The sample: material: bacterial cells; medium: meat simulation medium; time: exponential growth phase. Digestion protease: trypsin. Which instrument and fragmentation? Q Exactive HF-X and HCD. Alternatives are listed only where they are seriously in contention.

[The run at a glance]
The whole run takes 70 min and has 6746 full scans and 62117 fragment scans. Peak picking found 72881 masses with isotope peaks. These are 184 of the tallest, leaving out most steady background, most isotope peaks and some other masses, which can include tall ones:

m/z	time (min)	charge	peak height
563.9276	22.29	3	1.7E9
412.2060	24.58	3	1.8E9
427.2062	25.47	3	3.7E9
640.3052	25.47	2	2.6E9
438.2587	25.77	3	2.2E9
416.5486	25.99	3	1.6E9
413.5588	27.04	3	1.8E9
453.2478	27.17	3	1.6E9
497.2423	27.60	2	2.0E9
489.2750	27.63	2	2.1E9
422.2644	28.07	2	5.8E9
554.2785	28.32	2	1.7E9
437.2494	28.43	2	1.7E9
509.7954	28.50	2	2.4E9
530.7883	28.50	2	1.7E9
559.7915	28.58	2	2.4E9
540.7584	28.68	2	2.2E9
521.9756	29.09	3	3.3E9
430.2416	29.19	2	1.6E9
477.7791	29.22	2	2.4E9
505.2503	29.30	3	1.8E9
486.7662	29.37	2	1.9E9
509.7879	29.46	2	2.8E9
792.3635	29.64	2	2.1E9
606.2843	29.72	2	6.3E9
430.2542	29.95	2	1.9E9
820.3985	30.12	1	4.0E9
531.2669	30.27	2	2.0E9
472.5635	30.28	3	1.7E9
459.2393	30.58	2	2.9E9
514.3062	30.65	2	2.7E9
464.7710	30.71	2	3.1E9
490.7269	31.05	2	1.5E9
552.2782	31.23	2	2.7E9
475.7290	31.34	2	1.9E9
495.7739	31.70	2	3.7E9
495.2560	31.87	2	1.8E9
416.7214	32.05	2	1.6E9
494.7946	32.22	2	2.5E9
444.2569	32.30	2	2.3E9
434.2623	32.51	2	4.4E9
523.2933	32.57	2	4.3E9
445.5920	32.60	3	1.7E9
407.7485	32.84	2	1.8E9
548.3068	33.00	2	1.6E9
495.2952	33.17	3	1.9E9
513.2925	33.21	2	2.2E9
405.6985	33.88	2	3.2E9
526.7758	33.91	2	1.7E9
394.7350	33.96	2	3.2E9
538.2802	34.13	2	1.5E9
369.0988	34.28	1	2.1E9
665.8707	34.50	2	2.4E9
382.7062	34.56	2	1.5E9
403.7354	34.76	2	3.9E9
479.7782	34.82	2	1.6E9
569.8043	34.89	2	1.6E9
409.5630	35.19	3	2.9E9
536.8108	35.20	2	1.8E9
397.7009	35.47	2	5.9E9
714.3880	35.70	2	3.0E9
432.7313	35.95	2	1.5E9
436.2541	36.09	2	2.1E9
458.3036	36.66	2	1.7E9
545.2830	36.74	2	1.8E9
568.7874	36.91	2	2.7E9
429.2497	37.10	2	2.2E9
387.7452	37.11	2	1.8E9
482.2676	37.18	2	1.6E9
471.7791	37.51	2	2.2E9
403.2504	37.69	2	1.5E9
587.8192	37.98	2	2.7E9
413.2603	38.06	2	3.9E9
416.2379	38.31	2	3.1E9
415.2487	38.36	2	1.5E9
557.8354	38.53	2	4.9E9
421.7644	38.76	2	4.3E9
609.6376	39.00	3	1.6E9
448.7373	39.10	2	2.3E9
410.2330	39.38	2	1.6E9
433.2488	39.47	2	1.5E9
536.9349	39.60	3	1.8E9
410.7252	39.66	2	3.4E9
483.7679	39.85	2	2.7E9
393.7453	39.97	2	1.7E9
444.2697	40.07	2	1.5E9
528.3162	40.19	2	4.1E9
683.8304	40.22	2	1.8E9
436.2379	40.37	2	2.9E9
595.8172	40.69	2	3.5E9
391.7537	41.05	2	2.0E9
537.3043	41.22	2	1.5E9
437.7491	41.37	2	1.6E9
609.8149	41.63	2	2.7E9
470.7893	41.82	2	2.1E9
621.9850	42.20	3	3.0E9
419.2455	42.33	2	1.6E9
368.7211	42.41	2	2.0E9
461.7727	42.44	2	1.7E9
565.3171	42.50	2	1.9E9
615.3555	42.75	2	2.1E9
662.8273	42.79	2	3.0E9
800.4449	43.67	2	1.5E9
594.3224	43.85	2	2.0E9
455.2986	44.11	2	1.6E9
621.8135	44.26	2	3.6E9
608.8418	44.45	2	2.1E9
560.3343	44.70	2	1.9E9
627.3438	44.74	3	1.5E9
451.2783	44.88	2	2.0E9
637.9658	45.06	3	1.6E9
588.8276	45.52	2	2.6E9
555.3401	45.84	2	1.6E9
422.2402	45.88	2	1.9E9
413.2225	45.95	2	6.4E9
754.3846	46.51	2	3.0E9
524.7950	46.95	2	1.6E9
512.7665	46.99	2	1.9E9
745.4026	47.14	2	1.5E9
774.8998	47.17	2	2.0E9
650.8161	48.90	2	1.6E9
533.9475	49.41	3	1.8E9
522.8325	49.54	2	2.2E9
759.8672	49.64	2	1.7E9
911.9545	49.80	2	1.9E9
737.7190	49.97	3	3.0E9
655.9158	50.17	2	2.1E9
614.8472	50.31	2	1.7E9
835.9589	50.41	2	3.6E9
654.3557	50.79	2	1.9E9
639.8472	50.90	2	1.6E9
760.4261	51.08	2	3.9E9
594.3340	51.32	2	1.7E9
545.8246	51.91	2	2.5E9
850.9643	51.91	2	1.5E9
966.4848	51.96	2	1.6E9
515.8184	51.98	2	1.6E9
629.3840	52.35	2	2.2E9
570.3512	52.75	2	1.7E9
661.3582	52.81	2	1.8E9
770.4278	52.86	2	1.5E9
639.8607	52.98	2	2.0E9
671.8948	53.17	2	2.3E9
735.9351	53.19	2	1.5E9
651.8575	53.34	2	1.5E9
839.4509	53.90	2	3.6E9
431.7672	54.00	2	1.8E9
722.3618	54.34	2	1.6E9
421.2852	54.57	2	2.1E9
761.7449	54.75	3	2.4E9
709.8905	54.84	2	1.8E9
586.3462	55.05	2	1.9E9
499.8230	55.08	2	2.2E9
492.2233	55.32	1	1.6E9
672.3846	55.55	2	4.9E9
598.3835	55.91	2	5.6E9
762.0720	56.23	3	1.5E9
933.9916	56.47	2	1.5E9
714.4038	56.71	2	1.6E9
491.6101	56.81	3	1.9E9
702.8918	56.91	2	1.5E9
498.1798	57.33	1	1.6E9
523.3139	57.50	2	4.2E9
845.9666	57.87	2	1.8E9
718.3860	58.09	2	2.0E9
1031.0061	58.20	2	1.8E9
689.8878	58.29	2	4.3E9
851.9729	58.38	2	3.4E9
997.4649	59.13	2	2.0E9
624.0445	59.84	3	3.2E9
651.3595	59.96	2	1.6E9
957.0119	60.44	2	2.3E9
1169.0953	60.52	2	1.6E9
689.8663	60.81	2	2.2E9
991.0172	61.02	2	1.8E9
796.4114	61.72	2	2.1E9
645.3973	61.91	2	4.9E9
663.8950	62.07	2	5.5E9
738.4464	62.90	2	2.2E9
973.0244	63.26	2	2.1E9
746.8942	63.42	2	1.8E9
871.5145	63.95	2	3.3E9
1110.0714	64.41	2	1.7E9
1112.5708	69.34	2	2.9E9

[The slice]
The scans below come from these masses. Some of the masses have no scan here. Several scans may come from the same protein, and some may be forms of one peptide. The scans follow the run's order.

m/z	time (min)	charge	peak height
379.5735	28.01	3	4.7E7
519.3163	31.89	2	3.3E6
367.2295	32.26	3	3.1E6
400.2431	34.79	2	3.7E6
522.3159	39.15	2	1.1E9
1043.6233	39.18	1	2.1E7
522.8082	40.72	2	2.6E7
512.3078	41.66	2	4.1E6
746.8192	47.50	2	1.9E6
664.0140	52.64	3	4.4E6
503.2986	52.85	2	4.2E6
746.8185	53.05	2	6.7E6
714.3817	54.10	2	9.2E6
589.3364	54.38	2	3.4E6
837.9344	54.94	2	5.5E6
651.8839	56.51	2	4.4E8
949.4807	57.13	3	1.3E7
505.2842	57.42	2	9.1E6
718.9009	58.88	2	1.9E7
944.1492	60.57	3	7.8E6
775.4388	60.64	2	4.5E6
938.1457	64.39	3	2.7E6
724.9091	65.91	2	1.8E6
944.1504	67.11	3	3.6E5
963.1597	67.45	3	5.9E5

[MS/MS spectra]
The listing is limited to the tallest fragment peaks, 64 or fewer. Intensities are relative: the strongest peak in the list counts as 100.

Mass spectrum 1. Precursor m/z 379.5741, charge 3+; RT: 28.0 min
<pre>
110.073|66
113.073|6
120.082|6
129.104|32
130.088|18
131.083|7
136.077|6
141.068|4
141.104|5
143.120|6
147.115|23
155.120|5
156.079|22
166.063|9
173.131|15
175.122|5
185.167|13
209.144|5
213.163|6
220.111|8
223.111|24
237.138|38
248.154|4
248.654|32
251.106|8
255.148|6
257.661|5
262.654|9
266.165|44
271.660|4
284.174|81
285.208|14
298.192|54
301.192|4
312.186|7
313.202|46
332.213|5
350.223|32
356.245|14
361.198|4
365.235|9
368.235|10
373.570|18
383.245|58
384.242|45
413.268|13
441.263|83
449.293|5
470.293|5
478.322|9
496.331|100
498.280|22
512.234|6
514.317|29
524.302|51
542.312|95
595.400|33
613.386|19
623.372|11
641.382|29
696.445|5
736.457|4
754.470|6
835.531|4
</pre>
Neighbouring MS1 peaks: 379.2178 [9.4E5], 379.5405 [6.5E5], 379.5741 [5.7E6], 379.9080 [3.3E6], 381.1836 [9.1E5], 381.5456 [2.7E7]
Interpreted peaks: y1 +K 147.12 | y2 +H 284.17 | y3 +V 383.25 | y4 +L 496.33 | y5 +V 595.40 | y6 +T 696.45 | b3 +RGV 313.20 | b4 +A 384.24 | b5 +G 441.26 | b6 +T 542.31 | b6^2 271.66 | b7 +V 641.38 | b8 +L 754.47 | y1-H2O 129.10 | y1-NH3 130.09 | y2-H2O 266.17 | y3-H2O 365.24 | y4-H2O 478.32 | y7-H2O^2 368.24 | b6-H2O 524.30 | b6-H2O^2 262.65 | b7-H2O 623.37 | b7-H2O^2 312.19 | b8-H2O 736.46 | b9-H2O 835.53 | a3 285.21 | a4 356.25 | a5 413.27 | a6 514.32 | a7 613.39 | prec-H2O^3 373.57 | int(VL-CO) 185.17 | int(VH-CO) 209.14 | int(VL) 213.16 | int(VH) 237.14 | int(LVH) 350.22 | int(VLVH) 449.29 | imm. H 110.07
Top candidate: RGVAGTVLVHK
How sure: 99%
Not ruled out: none
Protein: DhaKLM operon coactivator DhaQ (CKN69_02455, A0A4R9CMS6)

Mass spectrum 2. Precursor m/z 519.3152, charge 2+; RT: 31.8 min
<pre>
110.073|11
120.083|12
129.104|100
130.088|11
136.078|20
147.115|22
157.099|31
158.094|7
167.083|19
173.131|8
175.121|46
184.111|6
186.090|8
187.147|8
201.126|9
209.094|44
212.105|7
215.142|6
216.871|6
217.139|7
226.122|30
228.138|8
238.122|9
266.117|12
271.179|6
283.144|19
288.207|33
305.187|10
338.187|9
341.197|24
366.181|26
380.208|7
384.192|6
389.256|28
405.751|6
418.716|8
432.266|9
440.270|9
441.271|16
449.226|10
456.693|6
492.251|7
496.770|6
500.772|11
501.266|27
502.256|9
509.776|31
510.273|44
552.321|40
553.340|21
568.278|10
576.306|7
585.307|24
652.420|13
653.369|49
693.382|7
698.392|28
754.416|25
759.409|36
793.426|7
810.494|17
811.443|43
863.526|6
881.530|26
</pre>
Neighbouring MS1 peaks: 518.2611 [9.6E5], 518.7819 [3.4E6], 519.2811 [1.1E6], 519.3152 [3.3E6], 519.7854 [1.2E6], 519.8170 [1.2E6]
Interpreted peaks: y1 +K 147.12 | y2 +H(+57.02) 341.20 | y3 +V 440.27 | y5 +VL 652.42 | y7 +GT 810.49 | y7^2 405.75 | y8 +A 881.53 | y8^2 441.27 | b2 +GV 157.10 | b3 +A 228.14 | y1-NH3 130.09 | y8-H2O 863.53 | y8-H2O^2 432.27 | a2 129.10 | imm. H 110.07
Top candidate: GVAGTVLVH(+57.02)K
How sure: 90%
Not ruled out: none
Protein: DhaKLM operon coactivator DhaQ (CKN69_02455, A0A4R9CMS6)

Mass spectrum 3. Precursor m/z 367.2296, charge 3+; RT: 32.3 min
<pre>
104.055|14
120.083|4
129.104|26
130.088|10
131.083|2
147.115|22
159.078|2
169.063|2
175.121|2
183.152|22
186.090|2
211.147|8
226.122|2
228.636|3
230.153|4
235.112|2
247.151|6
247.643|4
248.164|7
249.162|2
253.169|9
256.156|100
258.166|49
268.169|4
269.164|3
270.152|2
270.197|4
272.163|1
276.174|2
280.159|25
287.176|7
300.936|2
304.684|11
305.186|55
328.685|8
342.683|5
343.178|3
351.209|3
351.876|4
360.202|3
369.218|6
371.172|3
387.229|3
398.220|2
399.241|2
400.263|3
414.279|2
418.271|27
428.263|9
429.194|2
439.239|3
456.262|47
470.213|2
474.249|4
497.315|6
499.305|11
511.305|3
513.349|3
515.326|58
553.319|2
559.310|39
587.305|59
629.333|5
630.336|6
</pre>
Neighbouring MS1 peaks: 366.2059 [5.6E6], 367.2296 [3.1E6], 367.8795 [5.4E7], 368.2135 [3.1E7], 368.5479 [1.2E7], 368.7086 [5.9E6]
Interpreted peaks: y1 +R 175.12 | y4 +GGA 360.20 | y6 +GG 474.25 | b2 +KT 230.15 | b4 +AL 414.28 | b5 +V 513.35 | y4-NH3 343.18 | b5-H2O^2 248.16
Top candidate: KTALVLGGGGAR
How sure: 90%
Not ruled out: none
Protein: Phospholipase (CKN69_10900, A0A7Z8CXG0)
Another precursor seems to contribute: LREGMPIGTK (3+), giving y1 147.12 | b2 270.20 | y3 305.19 | b3 399.24 | y4 418.27 | b4 456.26 | y5 515.33 | b5 587.31

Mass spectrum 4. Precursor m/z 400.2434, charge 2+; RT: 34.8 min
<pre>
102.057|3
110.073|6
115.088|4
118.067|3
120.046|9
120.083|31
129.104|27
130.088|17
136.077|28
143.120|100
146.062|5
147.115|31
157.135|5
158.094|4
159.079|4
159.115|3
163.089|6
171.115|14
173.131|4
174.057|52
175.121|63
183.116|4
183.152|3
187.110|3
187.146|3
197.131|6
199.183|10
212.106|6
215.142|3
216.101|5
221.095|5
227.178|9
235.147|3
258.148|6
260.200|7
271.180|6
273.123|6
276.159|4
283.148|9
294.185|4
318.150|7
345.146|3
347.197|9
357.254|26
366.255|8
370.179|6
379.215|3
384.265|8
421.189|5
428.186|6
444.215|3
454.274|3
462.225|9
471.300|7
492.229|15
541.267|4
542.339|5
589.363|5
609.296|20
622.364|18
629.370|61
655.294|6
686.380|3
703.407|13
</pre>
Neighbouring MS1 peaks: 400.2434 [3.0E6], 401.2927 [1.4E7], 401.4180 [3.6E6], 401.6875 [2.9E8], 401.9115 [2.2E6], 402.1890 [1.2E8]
Interpreted peaks: y1 +K 147.12 | y2 +L 260.20 | y3 +P 357.25 | y4 +N 471.30 | y5 +A 542.34 | y6 +S 629.37 | b2 +GI 171.12 | b3 +S 258.15 | y1-H2O 129.10 | y1-NH3 130.09 | y4-NH3 454.27 | a2 143.12 | int(SAN) 273.12 | int(SANP) 370.18
Top candidate: GISANPLK
How sure: 99%
Not ruled out: none
Protein: Phospholipase (CKN69_10900, A0A7Z8CXG0)

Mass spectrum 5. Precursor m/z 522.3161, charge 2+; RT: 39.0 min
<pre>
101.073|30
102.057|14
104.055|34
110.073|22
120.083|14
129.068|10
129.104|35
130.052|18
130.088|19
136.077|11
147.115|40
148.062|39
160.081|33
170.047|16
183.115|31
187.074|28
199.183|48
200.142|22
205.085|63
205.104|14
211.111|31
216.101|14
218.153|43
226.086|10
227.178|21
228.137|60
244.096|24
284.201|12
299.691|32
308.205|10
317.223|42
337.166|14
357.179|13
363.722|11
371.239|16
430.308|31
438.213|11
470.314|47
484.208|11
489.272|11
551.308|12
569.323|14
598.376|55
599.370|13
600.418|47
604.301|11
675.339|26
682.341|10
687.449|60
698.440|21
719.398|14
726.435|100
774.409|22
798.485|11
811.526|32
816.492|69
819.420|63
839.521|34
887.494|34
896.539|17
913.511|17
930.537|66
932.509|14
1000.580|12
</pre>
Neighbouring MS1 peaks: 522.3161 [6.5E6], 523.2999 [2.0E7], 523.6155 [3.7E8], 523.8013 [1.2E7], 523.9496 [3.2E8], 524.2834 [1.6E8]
Interpreted peaks: y1 +K 147.12 | y2 +A 218.15 | y3 +V 317.22 | y4 +I 430.31 | y6 +GI 600.42 | y7 +S 687.45 | y8 +E 816.49 | y9 +N 930.54 | b2 +IN 228.14 | b3 +E 357.18 | y1-H2O 129.10 | y1-NH3 130.09 | y8-H2O 798.49 | y9-NH3 913.51 | b2-NH3 211.11 | b5-NH3 484.21 | a2 200.14 | int(GII) 284.20 | imm. E 102.06
Top candidate: INESGIIVAK
How sure: 99%
Not ruled out: none
Protein: DhaKLM operon coactivator DhaQ (CKN69_02455, A0A4R9CMS6)
Another precursor seems to contribute: RLTVQQLGE (2+), giving y1 148.06 | y2 205.09 | b4 470.31 | b5 598.38 | b6 726.44 | y7 774.41 | b7 839.52 | y8 887.49 | b8 896.54

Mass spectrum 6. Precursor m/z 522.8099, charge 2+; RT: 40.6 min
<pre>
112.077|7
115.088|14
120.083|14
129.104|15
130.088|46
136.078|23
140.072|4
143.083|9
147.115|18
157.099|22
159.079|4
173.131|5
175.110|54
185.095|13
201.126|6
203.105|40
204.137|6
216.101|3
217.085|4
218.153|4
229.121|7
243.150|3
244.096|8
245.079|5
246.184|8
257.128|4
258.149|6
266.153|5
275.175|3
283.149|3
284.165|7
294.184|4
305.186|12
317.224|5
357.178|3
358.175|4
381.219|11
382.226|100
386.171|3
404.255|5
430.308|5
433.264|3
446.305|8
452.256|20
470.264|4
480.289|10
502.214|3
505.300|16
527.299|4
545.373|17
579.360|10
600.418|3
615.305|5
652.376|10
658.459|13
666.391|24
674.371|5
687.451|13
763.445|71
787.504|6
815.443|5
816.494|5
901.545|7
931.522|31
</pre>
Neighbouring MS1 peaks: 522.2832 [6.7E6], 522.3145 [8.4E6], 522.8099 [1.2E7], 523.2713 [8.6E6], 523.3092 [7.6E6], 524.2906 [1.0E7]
Compared with scan 5, this peptide measures about 0.99 Da heavier. Recurring here: that scan's y1, y2, y3, y4, y6, y7 and y8. Shifted by that mass: scan 5's b2 to 229.12, y9 to 931.52.
Interpreted peaks: y1 +K 147.12 | y2 +A 218.15 | y3 +V 317.22 | y4 +I 430.31 | y6 +GI 600.42 | y7 +S 687.45 | y8 +E 816.49 | y9 +N(+0.98) 931.52 | b2 +IN(+0.98) 229.12 | b6 615.31 | y1-H2O 129.10 | y1-NH3 130.09 | a2 201.13
Top candidate: IN(+0.98)ESGIIVAK
How sure: 99%
Not ruled out: none
Protein: DhaKLM operon coactivator DhaQ (CKN69_02455, A0A4R9CMS6)

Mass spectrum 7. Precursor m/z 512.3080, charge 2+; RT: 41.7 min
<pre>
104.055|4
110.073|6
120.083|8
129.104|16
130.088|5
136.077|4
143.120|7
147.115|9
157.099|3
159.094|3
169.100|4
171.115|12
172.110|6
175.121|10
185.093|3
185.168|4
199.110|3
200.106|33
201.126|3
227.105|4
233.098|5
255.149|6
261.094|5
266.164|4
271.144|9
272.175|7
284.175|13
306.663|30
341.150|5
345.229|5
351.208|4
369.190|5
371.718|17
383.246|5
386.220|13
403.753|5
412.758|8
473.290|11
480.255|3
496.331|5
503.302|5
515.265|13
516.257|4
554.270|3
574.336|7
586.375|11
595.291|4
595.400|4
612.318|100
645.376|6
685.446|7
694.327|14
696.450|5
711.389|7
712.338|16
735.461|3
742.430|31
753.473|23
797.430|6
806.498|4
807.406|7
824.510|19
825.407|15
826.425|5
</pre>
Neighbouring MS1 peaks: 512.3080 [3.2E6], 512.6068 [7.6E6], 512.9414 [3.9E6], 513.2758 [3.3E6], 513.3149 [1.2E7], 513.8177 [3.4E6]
Compared with scan 1, the neutral mass is about 113.10 Da lighter. Shared peaks include that scan's y1, y2, y3, y4, y5 and y6. Moved by the same mass: scan 1's b3 to 200.11 (b2 here), b4 to 271.14 (b3 here).
Interpreted peaks: y1 +K 147.12 | y2 +H 284.18 | y3 +V 383.25 | y4 +L 496.33 | y5 +V 595.40 | y6 +T 696.45 | y7 +G 753.47 | y8 +A 824.51 | y8^2 412.76 | b2 +(+43.01)-GV 200.11 | b3 +A 271.14 | y1-H2O 129.10 | y1-NH3 130.09 | y2-H2O 266.16 | y7-H2O 735.46 | y8-H2O 806.50 | y8-H2O^2 403.75 | a2 172.11 | prec-H2O^2 503.30 | imm. H 110.07
Top candidate: (+43.01)-GVAGTVLVHK
How sure: 80%
Not ruled out: anything else - 20%
Protein: DhaKLM operon coactivator DhaQ (CKN69_02455, A0A4R9CMS6), if the peptide is right

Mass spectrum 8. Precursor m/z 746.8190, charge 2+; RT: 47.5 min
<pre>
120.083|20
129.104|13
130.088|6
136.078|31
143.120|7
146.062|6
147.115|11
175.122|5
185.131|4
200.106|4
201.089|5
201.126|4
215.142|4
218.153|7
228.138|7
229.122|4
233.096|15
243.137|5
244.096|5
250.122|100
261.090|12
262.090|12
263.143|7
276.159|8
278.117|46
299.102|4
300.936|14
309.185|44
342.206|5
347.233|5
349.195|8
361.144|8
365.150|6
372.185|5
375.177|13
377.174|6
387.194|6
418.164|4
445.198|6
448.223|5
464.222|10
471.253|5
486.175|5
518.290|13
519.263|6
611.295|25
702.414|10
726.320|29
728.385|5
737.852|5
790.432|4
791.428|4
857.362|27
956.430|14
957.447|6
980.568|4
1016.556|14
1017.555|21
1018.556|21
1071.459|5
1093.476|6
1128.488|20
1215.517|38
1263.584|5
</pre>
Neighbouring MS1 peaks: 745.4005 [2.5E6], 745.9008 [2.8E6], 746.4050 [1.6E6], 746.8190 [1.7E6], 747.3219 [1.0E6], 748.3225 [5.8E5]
Interpreted peaks: y1 +K 147.12 | y2 +A 218.15 | y3 +M 349.20 | y4 +D 464.22 | y5 +F 611.30 | y6 +N(+0.98) 726.32 | y7 +M 857.36 | y8 +V 956.43 | y9 +D 1071.46 | y10 +G 1128.49 | y11 +S 1215.52 | b2 +NY 278.12 | b3 +S 365.15 | y1-H2O 129.10 | y1-NH3 130.09 | y2-NH3 201.13 | b2-NH3 261.09 | a2 250.12 | imm. F 120.08 | imm. Y 136.08
Top candidate: NYSGDVMN(+0.98)FDMAK
How sure: 99%
Not ruled out: none
Protein: DhaKLM operon coactivator DhaQ (CKN69_02455, A0A4R9CMS6)

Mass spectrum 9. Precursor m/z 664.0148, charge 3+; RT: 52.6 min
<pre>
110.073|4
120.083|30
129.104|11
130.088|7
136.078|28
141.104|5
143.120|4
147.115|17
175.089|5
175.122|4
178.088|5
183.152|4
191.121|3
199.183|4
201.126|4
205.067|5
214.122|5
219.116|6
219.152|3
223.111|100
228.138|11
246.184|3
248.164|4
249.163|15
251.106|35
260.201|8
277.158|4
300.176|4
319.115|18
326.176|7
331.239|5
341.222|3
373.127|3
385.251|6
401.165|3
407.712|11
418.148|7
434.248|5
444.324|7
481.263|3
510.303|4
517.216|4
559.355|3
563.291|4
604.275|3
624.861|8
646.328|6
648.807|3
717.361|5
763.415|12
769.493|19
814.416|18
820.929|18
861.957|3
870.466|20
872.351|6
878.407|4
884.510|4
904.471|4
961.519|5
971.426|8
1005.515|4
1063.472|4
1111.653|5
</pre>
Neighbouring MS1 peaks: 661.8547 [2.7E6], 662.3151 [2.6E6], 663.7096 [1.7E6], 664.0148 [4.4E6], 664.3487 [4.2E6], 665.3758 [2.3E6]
Interpreted peaks: y1 +K 147.12 | y2 +I 260.20 | y3 +A 331.24 | y4 +L 444.32 | y5 +D 559.36 | y7 +PI 769.49 | y7^2 385.25 | y10 +DNI 1111.65 | y11^2 +H 624.86 | y14^2 +GGY 763.42 | y15^2 +D 820.93 | y16^2 +V 870.47 | b2 +SY 251.11 | y1-H2O 129.10 | y1-NH3 130.09 | y16-NH3^2 861.96 | a2 223.11 | int(NI) 228.14 | int(PID) 326.18 | int(PIDLA) 510.30 | imm. H 110.07 | imm. Y 136.08
Top candidate: SYVDGGYHDNIPIDLAIK
How sure: 99%
Not ruled out: none
Protein: Phospholipase (CKN69_10900, A0A7Z8CXG0)

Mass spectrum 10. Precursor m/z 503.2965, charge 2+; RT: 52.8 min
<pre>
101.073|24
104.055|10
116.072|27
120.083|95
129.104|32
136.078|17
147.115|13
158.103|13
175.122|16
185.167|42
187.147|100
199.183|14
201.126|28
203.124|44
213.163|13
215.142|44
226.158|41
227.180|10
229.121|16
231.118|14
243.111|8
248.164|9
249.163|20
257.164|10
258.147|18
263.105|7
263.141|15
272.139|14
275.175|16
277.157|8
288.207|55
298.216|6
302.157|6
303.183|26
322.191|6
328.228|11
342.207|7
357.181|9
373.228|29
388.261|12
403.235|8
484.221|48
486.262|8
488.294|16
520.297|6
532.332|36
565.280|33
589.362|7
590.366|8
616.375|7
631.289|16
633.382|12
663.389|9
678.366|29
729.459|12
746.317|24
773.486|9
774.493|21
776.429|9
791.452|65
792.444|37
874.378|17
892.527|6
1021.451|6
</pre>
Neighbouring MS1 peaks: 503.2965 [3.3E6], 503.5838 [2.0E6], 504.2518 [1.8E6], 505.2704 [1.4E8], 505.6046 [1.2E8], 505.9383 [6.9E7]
Interpreted peaks: y1 +R 175.12 | y3 +GA 303.18 | y5 +FD 565.28 | y6 +L 678.37 | y7 +L 791.45 | b2 +TI 215.14 | b3 +L 328.23 | a2 187.15 | imm. F 120.08
Top candidate: TILLFDGAR
How sure: 98%
Not ruled out: none
Protein: Phospholipase (CKN69_10900, A0A7Z8CXG0)

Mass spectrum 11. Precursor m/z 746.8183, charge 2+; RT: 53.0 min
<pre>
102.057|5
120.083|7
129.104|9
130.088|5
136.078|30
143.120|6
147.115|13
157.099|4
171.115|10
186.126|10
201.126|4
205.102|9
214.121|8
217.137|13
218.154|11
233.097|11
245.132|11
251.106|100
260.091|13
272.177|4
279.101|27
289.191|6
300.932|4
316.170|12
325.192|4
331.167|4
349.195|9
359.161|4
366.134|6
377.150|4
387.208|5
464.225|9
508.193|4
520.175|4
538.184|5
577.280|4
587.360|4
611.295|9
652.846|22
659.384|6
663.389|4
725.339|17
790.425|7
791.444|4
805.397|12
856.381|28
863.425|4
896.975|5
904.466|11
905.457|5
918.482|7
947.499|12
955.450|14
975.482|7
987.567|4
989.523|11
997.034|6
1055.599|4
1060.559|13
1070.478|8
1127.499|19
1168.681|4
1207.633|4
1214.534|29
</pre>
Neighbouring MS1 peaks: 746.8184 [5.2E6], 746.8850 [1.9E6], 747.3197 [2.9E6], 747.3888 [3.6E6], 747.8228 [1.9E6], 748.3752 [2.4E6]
Same precursor as scan 8, but 6 min later. A modification may sit on another residue here, which would move the fragments between the two sites. Recurring here: that scan's y1, y2, y3, y4 and y5.
Interpreted peaks: y1 +K 147.12 | y2 +A 218.15 | y3 +M 349.20 | y4 +D 464.23 | y5 +F 611.30 | y6 +N 725.34 | y7 +M 856.38 | y8 +V 955.45 | y9 +D 1070.48 | y10 +G 1127.50 | y11 +S 1214.53 | b2 +N(+0.98)Y 279.10 | b3 +S 366.13 | b5 +GD 538.18 | y1-H2O 129.10 | y1-NH3 130.09 | y2-NH3 201.13 | b5-H2O 520.18 | a2 251.11 | int(SGD) 260.09 | int(SGDV) 359.16 | int(NFD) 377.15 | int(MNFD) 508.19 | imm. F 120.08 | imm. Y 136.08
Top candidate: N(+0.98)YSGDVMNFDMAK
How sure: 98%
Not ruled out: none
Protein: DhaKLM operon coactivator DhaQ (CKN69_02455, A0A4R9CMS6)

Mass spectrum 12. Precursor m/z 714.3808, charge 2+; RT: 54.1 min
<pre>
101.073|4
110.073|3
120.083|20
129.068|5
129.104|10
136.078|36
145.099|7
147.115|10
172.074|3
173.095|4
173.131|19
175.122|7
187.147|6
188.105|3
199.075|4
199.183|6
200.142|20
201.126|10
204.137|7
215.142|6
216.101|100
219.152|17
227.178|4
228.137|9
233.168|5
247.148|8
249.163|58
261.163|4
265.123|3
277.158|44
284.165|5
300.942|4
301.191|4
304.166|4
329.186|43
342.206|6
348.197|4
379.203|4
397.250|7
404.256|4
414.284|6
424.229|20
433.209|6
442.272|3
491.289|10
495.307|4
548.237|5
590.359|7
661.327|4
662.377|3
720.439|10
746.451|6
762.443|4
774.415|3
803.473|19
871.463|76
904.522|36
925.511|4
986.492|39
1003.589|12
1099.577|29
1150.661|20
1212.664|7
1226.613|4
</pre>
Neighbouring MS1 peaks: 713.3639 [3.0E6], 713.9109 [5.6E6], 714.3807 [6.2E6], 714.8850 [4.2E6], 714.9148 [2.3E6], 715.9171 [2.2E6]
Interpreted peaks: y1 +R 175.12 | y2 +E 304.17 | y3 +E 433.21 | y4 +D 548.24 | y5 +L 661.33 | y6 +L 774.42 | y7 +P 871.46 | y8 +D 986.49 | y9 +I 1099.58 | y10 +I 1212.66 | b2 +TN 216.10 | b3 +I 329.19 | b4 +I 442.27 | b2-NH3 199.08 | a2 188.11 | a3 301.19 | int(IID) 342.21
Top candidate: TNIIDPLLDEER
How sure: 99%
Not ruled out: none
Protein: Phospholipase (CKN69_10900, A0A7Z8CXG0)
Another precursor seems to contribute: YIFVTGGVVSSLGK (2+), giving y1 147.12 | y2 204.14 | b2 277.16 | y4 404.26 | b3 424.23 | y5 491.29 | y6 590.36 | y8 746.45 | y9 803.47 | y10 904.52 | y11 1003.59 | y12 1150.66

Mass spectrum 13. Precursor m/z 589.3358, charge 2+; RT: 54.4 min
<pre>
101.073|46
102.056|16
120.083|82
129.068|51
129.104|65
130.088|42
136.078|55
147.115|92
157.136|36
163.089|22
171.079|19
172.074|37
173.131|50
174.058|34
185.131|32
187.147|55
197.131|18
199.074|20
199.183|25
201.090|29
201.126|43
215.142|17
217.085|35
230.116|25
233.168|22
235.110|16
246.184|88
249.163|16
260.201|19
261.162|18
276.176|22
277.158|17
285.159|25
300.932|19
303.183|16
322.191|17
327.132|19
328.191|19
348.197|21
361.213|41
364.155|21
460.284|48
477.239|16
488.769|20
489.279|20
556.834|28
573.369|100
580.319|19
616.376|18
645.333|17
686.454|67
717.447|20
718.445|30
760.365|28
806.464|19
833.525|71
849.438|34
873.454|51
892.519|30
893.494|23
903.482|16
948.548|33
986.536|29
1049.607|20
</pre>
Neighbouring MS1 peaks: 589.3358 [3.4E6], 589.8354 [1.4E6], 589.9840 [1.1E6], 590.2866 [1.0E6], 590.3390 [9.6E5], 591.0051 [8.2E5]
Interpreted peaks: y1 +K 147.12 | y2 +V 246.18 | y3 +D 361.21 | y4 +V 460.28 | y5 +I 573.37 | y6 +I 686.45 | y7 +F 833.53 | y8 +D 948.55 | y9 +T 1049.61 | b2 +GA 129.07 | b3 +T 230.12 | y1-H2O 129.10 | y1-NH3 130.09 | b4-H2O 327.13 | a2 101.07 | int(IVD) 328.19 | int(TDF) 364.16 | int(TDFI) 477.24 | int(DFII) 489.28 | imm. F 120.08
Top candidate: GATDFIIVDVK
How sure: 99%
Not ruled out: none
Protein: Phospholipase (CKN69_10900, A0A7Z8CXG0)

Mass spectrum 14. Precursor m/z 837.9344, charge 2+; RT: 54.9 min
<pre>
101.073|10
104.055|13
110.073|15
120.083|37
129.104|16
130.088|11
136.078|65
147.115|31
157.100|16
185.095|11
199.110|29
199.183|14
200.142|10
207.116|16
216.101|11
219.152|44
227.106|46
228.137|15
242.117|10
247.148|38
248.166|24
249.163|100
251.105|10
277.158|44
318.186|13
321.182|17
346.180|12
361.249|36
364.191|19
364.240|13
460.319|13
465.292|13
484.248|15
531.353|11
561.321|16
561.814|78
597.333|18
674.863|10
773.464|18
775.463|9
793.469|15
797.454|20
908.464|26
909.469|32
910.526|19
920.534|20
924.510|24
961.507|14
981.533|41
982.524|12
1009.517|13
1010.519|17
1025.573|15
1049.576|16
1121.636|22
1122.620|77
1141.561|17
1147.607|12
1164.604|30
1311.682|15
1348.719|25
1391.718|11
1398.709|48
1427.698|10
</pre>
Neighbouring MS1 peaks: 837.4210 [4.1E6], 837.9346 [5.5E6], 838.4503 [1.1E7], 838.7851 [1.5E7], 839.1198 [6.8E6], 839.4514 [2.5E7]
Interpreted peaks: y1 +K 147.12 | y2 +T 248.17 | y3 +I 361.25 | y4 +V 460.32 | y5 +A 531.35 | y7 +NQ 773.46 | y8 +F 920.53 | y9 +E 1049.58 | y10 +D 1164.60 | y11 +F 1311.68 | y12 +S 1398.71 | b2 +IY 277.16 | b3 +S 364.19 | b12 1427.70 | y1-H2O 129.10 | y1-NH3 130.09 | b3-H2O 346.18 | a2 249.16 | imm. Q 101.07 | imm. F 120.08 | imm. Y 136.08
Top candidate: IYSFDEFNQAVITK
How sure: 50%
Not ruled out: IYSFDEFNQAVLTK - 50%
The sequence fits with Ile and with Leu.
Protein: Phospholipase (CKN69_10900, A0A7Z8CXG0)

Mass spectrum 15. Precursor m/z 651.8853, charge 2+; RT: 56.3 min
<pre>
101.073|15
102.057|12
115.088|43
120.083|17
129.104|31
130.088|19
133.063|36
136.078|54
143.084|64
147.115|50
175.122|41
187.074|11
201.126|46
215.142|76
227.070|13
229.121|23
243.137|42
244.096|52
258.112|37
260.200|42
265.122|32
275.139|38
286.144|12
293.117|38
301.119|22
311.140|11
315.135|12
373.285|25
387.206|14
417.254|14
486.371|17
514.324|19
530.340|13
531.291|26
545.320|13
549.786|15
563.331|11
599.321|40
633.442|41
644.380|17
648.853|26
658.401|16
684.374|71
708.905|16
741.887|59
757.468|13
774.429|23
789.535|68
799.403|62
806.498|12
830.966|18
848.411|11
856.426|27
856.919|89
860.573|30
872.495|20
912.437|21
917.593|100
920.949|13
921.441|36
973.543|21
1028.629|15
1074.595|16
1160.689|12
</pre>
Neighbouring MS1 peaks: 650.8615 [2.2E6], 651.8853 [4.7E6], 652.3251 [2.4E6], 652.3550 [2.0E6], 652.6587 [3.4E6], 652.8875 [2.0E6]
Interpreted peaks: y1 +K 147.12 | y2 +I 260.20 | y3 +I 373.29 | y4 +L 486.37 | y5 +F 633.44 | y7 +GV 789.54 | y8 +A 860.57 | y9 +G 917.59 | y11 +DQ 1160.69 | b2 +AA 143.08 | b3 +D 258.11 | y1-H2O 129.10 | y1-NH3 130.09 | y10-NH3 1028.63 | a2 115.09 | int(DQG) 301.12 | int(ADQ) 315.14 | int(GVFL) 417.25 | imm. Q 101.07 | imm. F 120.08
Top candidate: AADQGAGVFLIIK
How sure: 99%
Not ruled out: none
Protein: DhaKLM operon coactivator DhaQ (CKN69_02455, A0A4R9CMS6)

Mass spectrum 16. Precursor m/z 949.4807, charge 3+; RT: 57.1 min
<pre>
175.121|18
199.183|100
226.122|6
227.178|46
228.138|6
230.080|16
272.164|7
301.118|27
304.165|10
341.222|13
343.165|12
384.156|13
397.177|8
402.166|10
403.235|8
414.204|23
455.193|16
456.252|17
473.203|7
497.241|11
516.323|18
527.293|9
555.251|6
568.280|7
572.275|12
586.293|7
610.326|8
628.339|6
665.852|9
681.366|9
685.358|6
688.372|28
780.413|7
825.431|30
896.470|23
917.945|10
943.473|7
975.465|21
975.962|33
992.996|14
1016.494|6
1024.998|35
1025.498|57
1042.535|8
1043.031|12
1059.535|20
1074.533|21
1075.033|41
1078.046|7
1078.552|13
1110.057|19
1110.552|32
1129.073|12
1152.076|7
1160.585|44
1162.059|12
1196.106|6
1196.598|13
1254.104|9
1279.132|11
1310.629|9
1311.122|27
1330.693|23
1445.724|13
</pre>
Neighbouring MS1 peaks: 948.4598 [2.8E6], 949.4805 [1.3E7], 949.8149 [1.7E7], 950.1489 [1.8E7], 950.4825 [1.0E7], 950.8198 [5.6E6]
Interpreted peaks: y1 +R 175.12 | y2 +E 304.17 | y3 +V 403.24 | y4 +L 516.32 | y6 +GD 688.37 | y7 +H 825.43 | y8 +A 896.47 | y9 +Y 1059.54 | y10 +T 1160.59 | y12 +GL 1330.69 | y12^2 665.85 | y13 +D 1445.72 | y16^2 +EM(+15.99)L 917.95 | y17^2 +D 975.47 | y18^2 +V 1025.00 | y19^2 +V 1074.53 | y20^2 +A 1110.06 | y24^2 1310.63 | b2 +II 227.18 | b3 +N 341.22 | b4 +D 456.25 | b5 +A 527.29 | b6 +T 628.34 | y18-CH4SO^2 993.00 | y19-CH4SO^2 1042.54 | y20-CH4SO^2 1078.05 | b6-H2O 610.33 | b7-H2O 681.37 | a2 199.18 | prec-H2O^3 943.47 | int(IN) 228.14 | int(ND) 230.08 | int(TAV) 272.16 | int(NDA) 301.12 | int(IND) 343.17 | int(NDAT) 402.17 | int(INDA) 414.20 | y17^2+i 975.96 | y18^2+i 1025.50 | y19-CH4SO^2+i 1043.03 | y19^2+i 1075.03 | y20-CH4SO^2+i 1078.55 | y20^2+i 1110.55
Top candidate: IINDATAVVDEM(+15.99)LDGLTYAHGDLVER
How sure: 99%
Not ruled out: none
Protein: DhaKLM operon coactivator DhaQ (CKN69_02455, A0A4R9CMS6)

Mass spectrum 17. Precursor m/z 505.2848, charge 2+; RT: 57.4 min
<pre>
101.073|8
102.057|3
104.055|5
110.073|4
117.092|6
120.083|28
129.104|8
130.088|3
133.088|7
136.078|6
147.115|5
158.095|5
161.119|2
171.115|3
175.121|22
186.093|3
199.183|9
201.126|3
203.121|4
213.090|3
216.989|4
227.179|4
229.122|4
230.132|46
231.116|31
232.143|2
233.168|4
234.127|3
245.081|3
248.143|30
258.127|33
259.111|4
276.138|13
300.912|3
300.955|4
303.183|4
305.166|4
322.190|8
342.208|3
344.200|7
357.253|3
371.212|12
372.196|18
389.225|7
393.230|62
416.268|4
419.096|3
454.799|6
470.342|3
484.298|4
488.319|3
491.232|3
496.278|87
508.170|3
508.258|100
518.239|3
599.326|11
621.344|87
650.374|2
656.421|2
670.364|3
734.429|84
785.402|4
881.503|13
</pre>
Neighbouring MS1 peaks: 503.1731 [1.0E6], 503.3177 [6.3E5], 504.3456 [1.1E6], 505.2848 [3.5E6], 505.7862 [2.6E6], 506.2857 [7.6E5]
Interpreted peaks: y1 +R 175.12 | y2 +F 322.19 | y3 +A 393.23 | y4 +D 508.26 | y5 +L 621.34 | y6 +L 734.43 | y7 +F 881.50 | b2 +QF 276.14 | b3 +L 389.23 | y1-NH3 158.10 | y2-NH3 305.17 | y4-NH3 491.23 | b2-H2O 258.13 | b2-NH3 259.11 | b3-H2O 371.21 | b3-NH3 372.20 | b4-H2O 484.30 | b5-H2O 599.33 | b6-H2O 670.36 | a1 101.07 | a2 248.14 | prec-H2O^2 496.28 | int(LL-CO) 199.18 | int(LD-CO) 201.13 | int(LL) 227.18 | int(LD) 229.12 | int(LLD) 342.21 | imm. F 120.08
Top candidate: QFLLDAFR
How sure: 99%
Not ruled out: none
Protein: Phospholipase (CKN69_10900, A0A7Z8CXG0)

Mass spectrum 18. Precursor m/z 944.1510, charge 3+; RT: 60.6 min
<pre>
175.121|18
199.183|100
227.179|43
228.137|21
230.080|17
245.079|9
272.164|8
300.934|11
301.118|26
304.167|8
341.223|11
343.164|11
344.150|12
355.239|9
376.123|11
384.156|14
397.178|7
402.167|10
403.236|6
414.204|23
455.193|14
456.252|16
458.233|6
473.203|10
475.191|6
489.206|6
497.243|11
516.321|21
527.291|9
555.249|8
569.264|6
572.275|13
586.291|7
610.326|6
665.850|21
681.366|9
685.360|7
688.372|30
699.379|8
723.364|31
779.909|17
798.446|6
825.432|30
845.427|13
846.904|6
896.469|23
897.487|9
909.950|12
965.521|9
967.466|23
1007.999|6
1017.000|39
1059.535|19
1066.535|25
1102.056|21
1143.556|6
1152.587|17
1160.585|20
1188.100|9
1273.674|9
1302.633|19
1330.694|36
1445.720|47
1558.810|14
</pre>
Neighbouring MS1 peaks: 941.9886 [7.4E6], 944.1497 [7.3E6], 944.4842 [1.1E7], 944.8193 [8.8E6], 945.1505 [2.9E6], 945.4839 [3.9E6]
Relative to scan 16, this peptide measures about 15.99 Da lighter. Shared peaks include that scan's y6, y7, y8, y9, y10, y12, y12^2 and y13. Moved by the same mass, divided by the ion's charge: scan 16's y16^2 to 909.95, y17^2 to 967.47, y18^2 to 1017.00, y19^2 to 1066.54, y20^2 to 1102.06.
Interpreted peaks: y1 +R 175.12 | y2 +E 304.17 | y3 +V 403.24 | y4 +L 516.32 | y6 +GD 688.37 | y7 +H 825.43 | y8 +A 896.47 | y9 +Y 1059.54 | y10 +T 1160.59 | y11 +L 1273.67 | y12 +G 1330.69 | y12^2 665.85 | y13 +D 1445.72 | y13^2 723.36 | y14 +L 1558.81 | y14^2 779.91 | y15^2 +M 845.43 | y16^2 +E 909.95 | y17^2 +D 967.47 | y18^2 +V 1017.00 | y19^2 +V 1066.54 | y20^2 +A 1102.06 | y21^2 +T 1152.59 | y22^2 +A 1188.10 | y24^2 +ND 1302.63 | b2 +II 227.18 | b3 +N 341.22 | b4 +D 456.25 | b5 +A 527.29 | b7 +TA 699.38 | b8 +V 798.45 | y10-NH3 1143.56 | y18-H2O^2 1008.00 | b6-H2O 610.33 | b7-H2O 681.37 | a2 199.18 | int(IN) 228.14 | int(ND) 230.08 | int(DE) 245.08 | int(TAV) 272.16 | int(NDA) 301.12 | int(IND) 343.16 | int(VDE) 344.15 | int(DEM) 376.12 | int(NDAT) 402.17 | int(INDA) 414.20 | int(VDEM) 475.19 | int(DEML) 489.21
Top candidate: IINDATAVVDEMLDGLTYAHGDLVER
How sure: 99%
Not ruled out: none
Protein: DhaKLM operon coactivator DhaQ (CKN69_02455, A0A4R9CMS6)

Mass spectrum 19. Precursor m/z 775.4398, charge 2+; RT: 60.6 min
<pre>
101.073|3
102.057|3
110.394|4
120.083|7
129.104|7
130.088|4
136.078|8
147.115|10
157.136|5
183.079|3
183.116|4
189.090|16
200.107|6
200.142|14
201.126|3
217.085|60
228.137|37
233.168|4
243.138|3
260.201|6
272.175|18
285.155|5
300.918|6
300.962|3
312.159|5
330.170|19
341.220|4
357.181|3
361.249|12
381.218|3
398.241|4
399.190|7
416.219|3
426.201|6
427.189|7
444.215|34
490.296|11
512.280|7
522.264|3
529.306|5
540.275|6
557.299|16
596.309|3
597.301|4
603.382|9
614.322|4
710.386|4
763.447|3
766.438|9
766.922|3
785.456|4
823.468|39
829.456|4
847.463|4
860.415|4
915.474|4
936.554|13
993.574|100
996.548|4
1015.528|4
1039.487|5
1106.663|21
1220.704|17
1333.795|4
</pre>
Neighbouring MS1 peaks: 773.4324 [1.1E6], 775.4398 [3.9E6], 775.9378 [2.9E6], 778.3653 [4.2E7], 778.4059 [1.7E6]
Interpreted peaks: y1 +K 147.12 | y2 +L 260.20 | y3 +T 361.25 | y4 +E 490.30 | y5 +L 603.38 | y6 +Y 766.44 | y7 +G 823.47 | y8 +L 936.55 | y9 +G 993.57 | y10 +I 1106.66 | y11 +N 1220.70 | y12 +L 1333.80 | b2 +SE 217.09 | b3 +L 330.17 | b4 +N 444.22 | b5 +I 557.30 | b6 +G 614.32 | y1-H2O 129.10 | y1-NH3 130.09 | b3-H2O 312.16 | b4-H2O 426.20 | b4-NH3 427.19 | b5-NH3 540.28 | b6-H2O 596.31 | b6-NH3 597.30 | b7-NH3 710.39 | a2 189.09 | a4 416.22 | a5 529.31 | prec-NH3^2 766.92 | int(LN-CO) 200.14 | int(LN) 228.14 | int(EL) 243.14 | int(LNI) 341.22 | int(ELN) 357.18 | imm. E 102.06 | imm. Y 136.08
Top candidate: SELNIGLGYLETLK
How sure: 99%
Not ruled out: none
Protein: Phospholipase (CKN69_10900, A0A7Z8CXG0)

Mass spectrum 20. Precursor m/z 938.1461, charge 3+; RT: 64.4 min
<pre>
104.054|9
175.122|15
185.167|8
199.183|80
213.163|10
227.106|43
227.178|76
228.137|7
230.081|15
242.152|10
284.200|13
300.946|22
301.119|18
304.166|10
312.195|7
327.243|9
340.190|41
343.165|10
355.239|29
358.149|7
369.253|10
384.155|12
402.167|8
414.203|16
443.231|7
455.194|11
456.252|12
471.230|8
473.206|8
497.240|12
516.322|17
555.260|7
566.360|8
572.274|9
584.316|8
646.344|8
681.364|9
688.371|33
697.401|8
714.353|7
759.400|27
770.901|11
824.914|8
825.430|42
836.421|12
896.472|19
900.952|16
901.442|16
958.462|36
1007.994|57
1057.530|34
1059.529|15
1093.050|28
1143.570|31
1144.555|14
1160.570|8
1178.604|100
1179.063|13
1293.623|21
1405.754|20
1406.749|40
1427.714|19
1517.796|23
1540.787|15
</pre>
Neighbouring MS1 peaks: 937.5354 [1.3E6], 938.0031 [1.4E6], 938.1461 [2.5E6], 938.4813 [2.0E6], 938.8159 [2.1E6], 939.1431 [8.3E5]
Relative to scan 18, the neutral mass is about 18.01 Da lighter. Recurring here: that scan's y1, y2, y4, y6, y7, y8, y9 and y10. Shifted by that mass, divided by the ion's charge: scan 18's y13 to 1427.71, y13^2 to 714.35, y14 to 1540.79, y14^2 to 770.90, y15^2 to 836.42.
Interpreted peaks: y1 +R 175.12 | y2 +E 304.17 | y4 +LV 516.32 | y6 +GD 688.37 | y7 +H 825.43 | y8 +A 896.47 | y9 +Y 1059.53 | y10 +T 1160.57 | y13 +D(-18.01)GL 1427.71 | y13^2 714.35 | y14 +L 1540.79 | y14^2 770.90 | y15^2 +M 836.42 | y16^2 +E 900.95 | y17^2 +D 958.46 | y18^2 +V 1007.99 | y19^2 +V 1057.53 | y20^2 +A 1093.05 | y21^2 +T 1143.57 | y24^2 +NDA 1293.62 | b2 +II 227.18 | b4 +ND 456.25 | y10-NH3^2 572.27 | b7-H2O 681.36 | a2 199.18 | int(LV-CO) 185.17 | int(LV) 213.16 | int(IN) 228.14 | int(ND) 230.08 | int(NDA) 301.12 | int(IND) 343.17 | int(NDAT) 402.17 | int(INDA) 414.20 | imm. M 104.05
Top candidate: IINDATAVVDEMLD(-18.01)GLTYAHGDLVER
How sure: 75%
Not ruled out: IINDATAVVDEMLDGLT(-18.01)YAHGDLVER - 10%; anything else - 15%
The doubt is over which residue is modified.
Protein: DhaKLM operon coactivator DhaQ (CKN69_02455, A0A4R9CMS6)

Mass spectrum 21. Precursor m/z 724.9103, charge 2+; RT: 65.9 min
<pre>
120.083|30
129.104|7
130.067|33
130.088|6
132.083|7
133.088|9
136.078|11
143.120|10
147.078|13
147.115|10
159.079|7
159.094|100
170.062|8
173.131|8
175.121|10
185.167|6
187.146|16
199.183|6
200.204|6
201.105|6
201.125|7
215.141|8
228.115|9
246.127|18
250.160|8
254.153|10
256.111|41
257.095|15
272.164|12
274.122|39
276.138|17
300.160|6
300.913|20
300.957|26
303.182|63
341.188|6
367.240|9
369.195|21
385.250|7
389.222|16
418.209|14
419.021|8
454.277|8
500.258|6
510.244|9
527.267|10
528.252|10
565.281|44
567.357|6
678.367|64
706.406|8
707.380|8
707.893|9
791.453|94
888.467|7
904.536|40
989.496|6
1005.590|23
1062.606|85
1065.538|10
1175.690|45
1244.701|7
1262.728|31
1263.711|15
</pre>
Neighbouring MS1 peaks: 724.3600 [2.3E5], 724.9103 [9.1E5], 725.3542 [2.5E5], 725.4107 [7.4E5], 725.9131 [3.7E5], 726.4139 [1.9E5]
Relative to scan 10, the neutral mass is about 443.23 Da heavier. Shared peaks include that scan's y1, y3, y5, y6 and y7.
Interpreted peaks: y1 +R 175.12 | y3 +GA 303.18 | y4 +D 418.21 | y5 +F 565.28 | y6 +L 678.37 | y7 +L 791.45 | y8 +I 904.54 | y9 +T 1005.59 | y10 +G 1062.61 | y11 +L 1175.69 | y12 +S 1262.73 | b2 +WS 274.12 | b2-H2O 256.11 | b3-H2O 369.20 | b5-H2O 527.27 | a2 246.13 | int(GT) 159.08 | int(SL-CO) 173.13 | int(TI-CO) 187.15 | int(SL) 201.13 | int(TI) 215.14 | int(LGT-H2O) 254.15 | int(LGT) 272.16 | int(LGTI) 385.25 | imm. F 120.08 | imm. W 159.09
Top candidate: WSLGTILLFDGAR
How sure: 99%
Not ruled out: none
Protein: Phospholipase (CKN69_10900, A0A7Z8CXG0)

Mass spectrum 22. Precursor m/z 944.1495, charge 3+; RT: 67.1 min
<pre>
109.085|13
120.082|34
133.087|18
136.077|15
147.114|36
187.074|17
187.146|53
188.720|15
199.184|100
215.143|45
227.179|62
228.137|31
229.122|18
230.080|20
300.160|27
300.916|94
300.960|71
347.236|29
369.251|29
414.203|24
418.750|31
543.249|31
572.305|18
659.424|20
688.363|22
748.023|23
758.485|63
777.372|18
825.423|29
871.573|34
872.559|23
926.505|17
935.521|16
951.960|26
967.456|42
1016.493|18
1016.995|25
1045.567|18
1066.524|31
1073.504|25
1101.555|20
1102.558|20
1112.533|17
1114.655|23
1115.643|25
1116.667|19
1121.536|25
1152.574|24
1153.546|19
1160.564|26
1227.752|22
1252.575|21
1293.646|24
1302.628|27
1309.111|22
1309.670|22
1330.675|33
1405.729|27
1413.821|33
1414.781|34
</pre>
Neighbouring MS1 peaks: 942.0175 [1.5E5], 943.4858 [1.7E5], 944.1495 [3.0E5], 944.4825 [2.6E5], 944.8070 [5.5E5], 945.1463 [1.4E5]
Same precursor as scan 18, but 7 min later. Recurring here: scan 18's y7, y10, y12, y17^2, y18^2, y19^2, y21^2 and y24^2.
Interpreted peaks: y6 688.36 | y7 +H 825.42 | y10 +TYA 1160.56 | y12 +GL 1330.68 | y17^2 967.46 | y18^2 +V 1017.00 | y19^2 +V 1066.52 | y21^2 +TA 1152.57 | y24^2 +NDA 1302.63 | b2 +II 227.18 | a2 199.18 | int(INDA) 414.20 | imm. Y 136.08
Top candidate: IINDATAVVDEMLDGLTYAHGDLVER
How sure: 90%
Not ruled out: none
Protein: DhaKLM operon coactivator DhaQ (CKN69_02455, A0A4R9CMS6)

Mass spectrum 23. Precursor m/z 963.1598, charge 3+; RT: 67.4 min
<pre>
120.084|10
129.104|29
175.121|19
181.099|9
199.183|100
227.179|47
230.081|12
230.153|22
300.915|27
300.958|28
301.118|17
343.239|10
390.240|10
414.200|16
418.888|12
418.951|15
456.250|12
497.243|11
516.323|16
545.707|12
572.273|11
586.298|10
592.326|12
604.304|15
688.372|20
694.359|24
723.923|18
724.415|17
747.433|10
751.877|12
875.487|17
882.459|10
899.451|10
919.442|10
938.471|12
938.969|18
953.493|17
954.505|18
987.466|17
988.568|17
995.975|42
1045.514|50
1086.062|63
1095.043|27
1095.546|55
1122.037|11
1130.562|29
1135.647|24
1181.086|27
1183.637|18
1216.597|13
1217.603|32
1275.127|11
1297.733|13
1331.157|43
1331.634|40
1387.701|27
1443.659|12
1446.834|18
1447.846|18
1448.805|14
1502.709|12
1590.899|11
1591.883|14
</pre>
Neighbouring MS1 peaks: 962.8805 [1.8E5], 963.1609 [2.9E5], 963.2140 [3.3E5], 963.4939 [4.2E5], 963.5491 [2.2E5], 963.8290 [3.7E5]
Against scan 18, the neutral mass is about 57.03 Da heavier. The peaks in common include scan 18's b2, b4, y1, y4 and y6. Moved by the same mass, divided by the ion's charge: scan 18's y7 to 882.46, y8 to 953.49, y10 to 1217.60, y12 to 1387.70, y12^2 to 694.36.
Interpreted peaks: y1 +R 175.12 | y4 +LVE 516.32 | y6 +GD 688.37 | y7 +H(+57.02) 882.46 | y8 +A 953.49 | y10 +TY 1217.60 | y12 +GL 1387.70 | y12^2 694.36 | y13^2 +D 751.88 | y16^2 +EML 938.47 | y17^2 +D 995.98 | y18^2 +V 1045.51 | y19^2 +V 1095.04 | y20^2 +A 1130.56 | y21^2 +T 1181.09 | y22^2 +A 1216.60 | y24^2 +ND 1331.16 | b2 +II 227.18 | b4 +ND 456.25 | y17-NH3^2 987.47 | y20-NH3^2 1122.04 | a2 199.18 | int(ND) 230.08 | int(NDA) 301.12 | int(INDA) 414.20 | y16^2+i 938.97 | y19^2+i 1095.55
Top candidate: IINDATAVVDEMLDGLTYAH(+57.02)GDLVER
How sure: 75%
Not ruled out: anything else - 25%
Protein: DhaKLM operon coactivator DhaQ (CKN69_02455, A0A4R9CMS6), if the peptide is right

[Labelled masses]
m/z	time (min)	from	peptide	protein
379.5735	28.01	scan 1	RGVAGTVLVHK	DhaKLM operon coactivator DhaQ (A0A4R9CMS6)
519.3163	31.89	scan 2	GVAGTVLVH(+57.02)K	DhaKLM operon coactivator DhaQ (A0A4R9CMS6)
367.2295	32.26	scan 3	KTALVLGGGGAR	Phospholipase (A0A7Z8CXG0)
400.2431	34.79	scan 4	GISANPLK	Phospholipase (A0A7Z8CXG0)
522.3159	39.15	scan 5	INESGIIVAK	DhaKLM operon coactivator DhaQ (A0A4R9CMS6)
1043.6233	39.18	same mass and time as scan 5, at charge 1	INESGIIVAK	DhaKLM operon coactivator DhaQ (A0A4R9CMS6)
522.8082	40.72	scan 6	IN(+0.98)ESGIIVAK	DhaKLM operon coactivator DhaQ (A0A4R9CMS6)
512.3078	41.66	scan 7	(+43.01)-GVAGTVLVHK (uncertain)	DhaKLM operon coactivator DhaQ (A0A4R9CMS6), if the peptide is right
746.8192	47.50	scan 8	NYSGDVMN(+0.98)FDMAK	DhaKLM operon coactivator DhaQ (A0A4R9CMS6)
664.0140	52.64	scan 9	SYVDGGYHDNIPIDLAIK	Phospholipase (A0A7Z8CXG0)
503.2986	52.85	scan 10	TILLFDGAR	Phospholipase (A0A7Z8CXG0)
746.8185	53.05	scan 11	N(+0.98)YSGDVMNFDMAK	DhaKLM operon coactivator DhaQ (A0A4R9CMS6)
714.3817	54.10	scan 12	TNIIDPLLDEER	Phospholipase (A0A7Z8CXG0)
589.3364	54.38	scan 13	GATDFIIVDVK	Phospholipase (A0A7Z8CXG0)
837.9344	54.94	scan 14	IYSFDEFNQAVITK (I or L uncertain)	Phospholipase (A0A7Z8CXG0)
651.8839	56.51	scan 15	AADQGAGVFLIIK	DhaKLM operon coactivator DhaQ (A0A4R9CMS6)
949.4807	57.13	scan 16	IINDATAVVDEM(+15.99)LDGLTYAHGDLVER	DhaKLM operon coactivator DhaQ (A0A4R9CMS6)
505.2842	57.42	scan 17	QFLLDAFR	Phospholipase (A0A7Z8CXG0)
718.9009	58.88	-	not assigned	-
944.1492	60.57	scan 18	IINDATAVVDEMLDGLTYAHGDLVER	DhaKLM operon coactivator DhaQ (A0A4R9CMS6)
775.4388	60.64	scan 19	SELNIGLGYLETLK	Phospholipase (A0A7Z8CXG0)
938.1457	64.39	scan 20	IINDATAVVDEMLD(-18.01)GLTYAHGDLVER (site uncertain)	DhaKLM operon coactivator DhaQ (A0A4R9CMS6)
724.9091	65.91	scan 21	WSLGTILLFDGAR	Phospholipase (A0A7Z8CXG0)
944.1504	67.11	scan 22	IINDATAVVDEMLDGLTYAHGDLVER	DhaKLM operon coactivator DhaQ (A0A4R9CMS6)
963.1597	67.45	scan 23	IINDATAVVDEMLDGLTYAH(+57.02)GDLVER (uncertain)	DhaKLM operon coactivator DhaQ (A0A4R9CMS6), if the peptide is right

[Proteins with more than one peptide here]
- Scans 1, 2, 5, 6, 8, 11, 15, 16, 18, 20 and 22: 6 peptides of DhaKLM operon coactivator DhaQ (CKN69_02455, A0A4R9CMS6). These scans cover residues 4-39, 92-117 and 148-158 of its 329 residues. Scans 7 and 23 may belong here too.
- Scans 3, 4, 9, 10, 12, 13, 14, 17, 19 and 21: 10 peptides of Phospholipase (CKN69_10900, A0A7Z8CXG0). These scans cover residues 10-21, 96-103, 106-125, 181-198, 200-210, 233-259 and 348-361 of its 453 residues.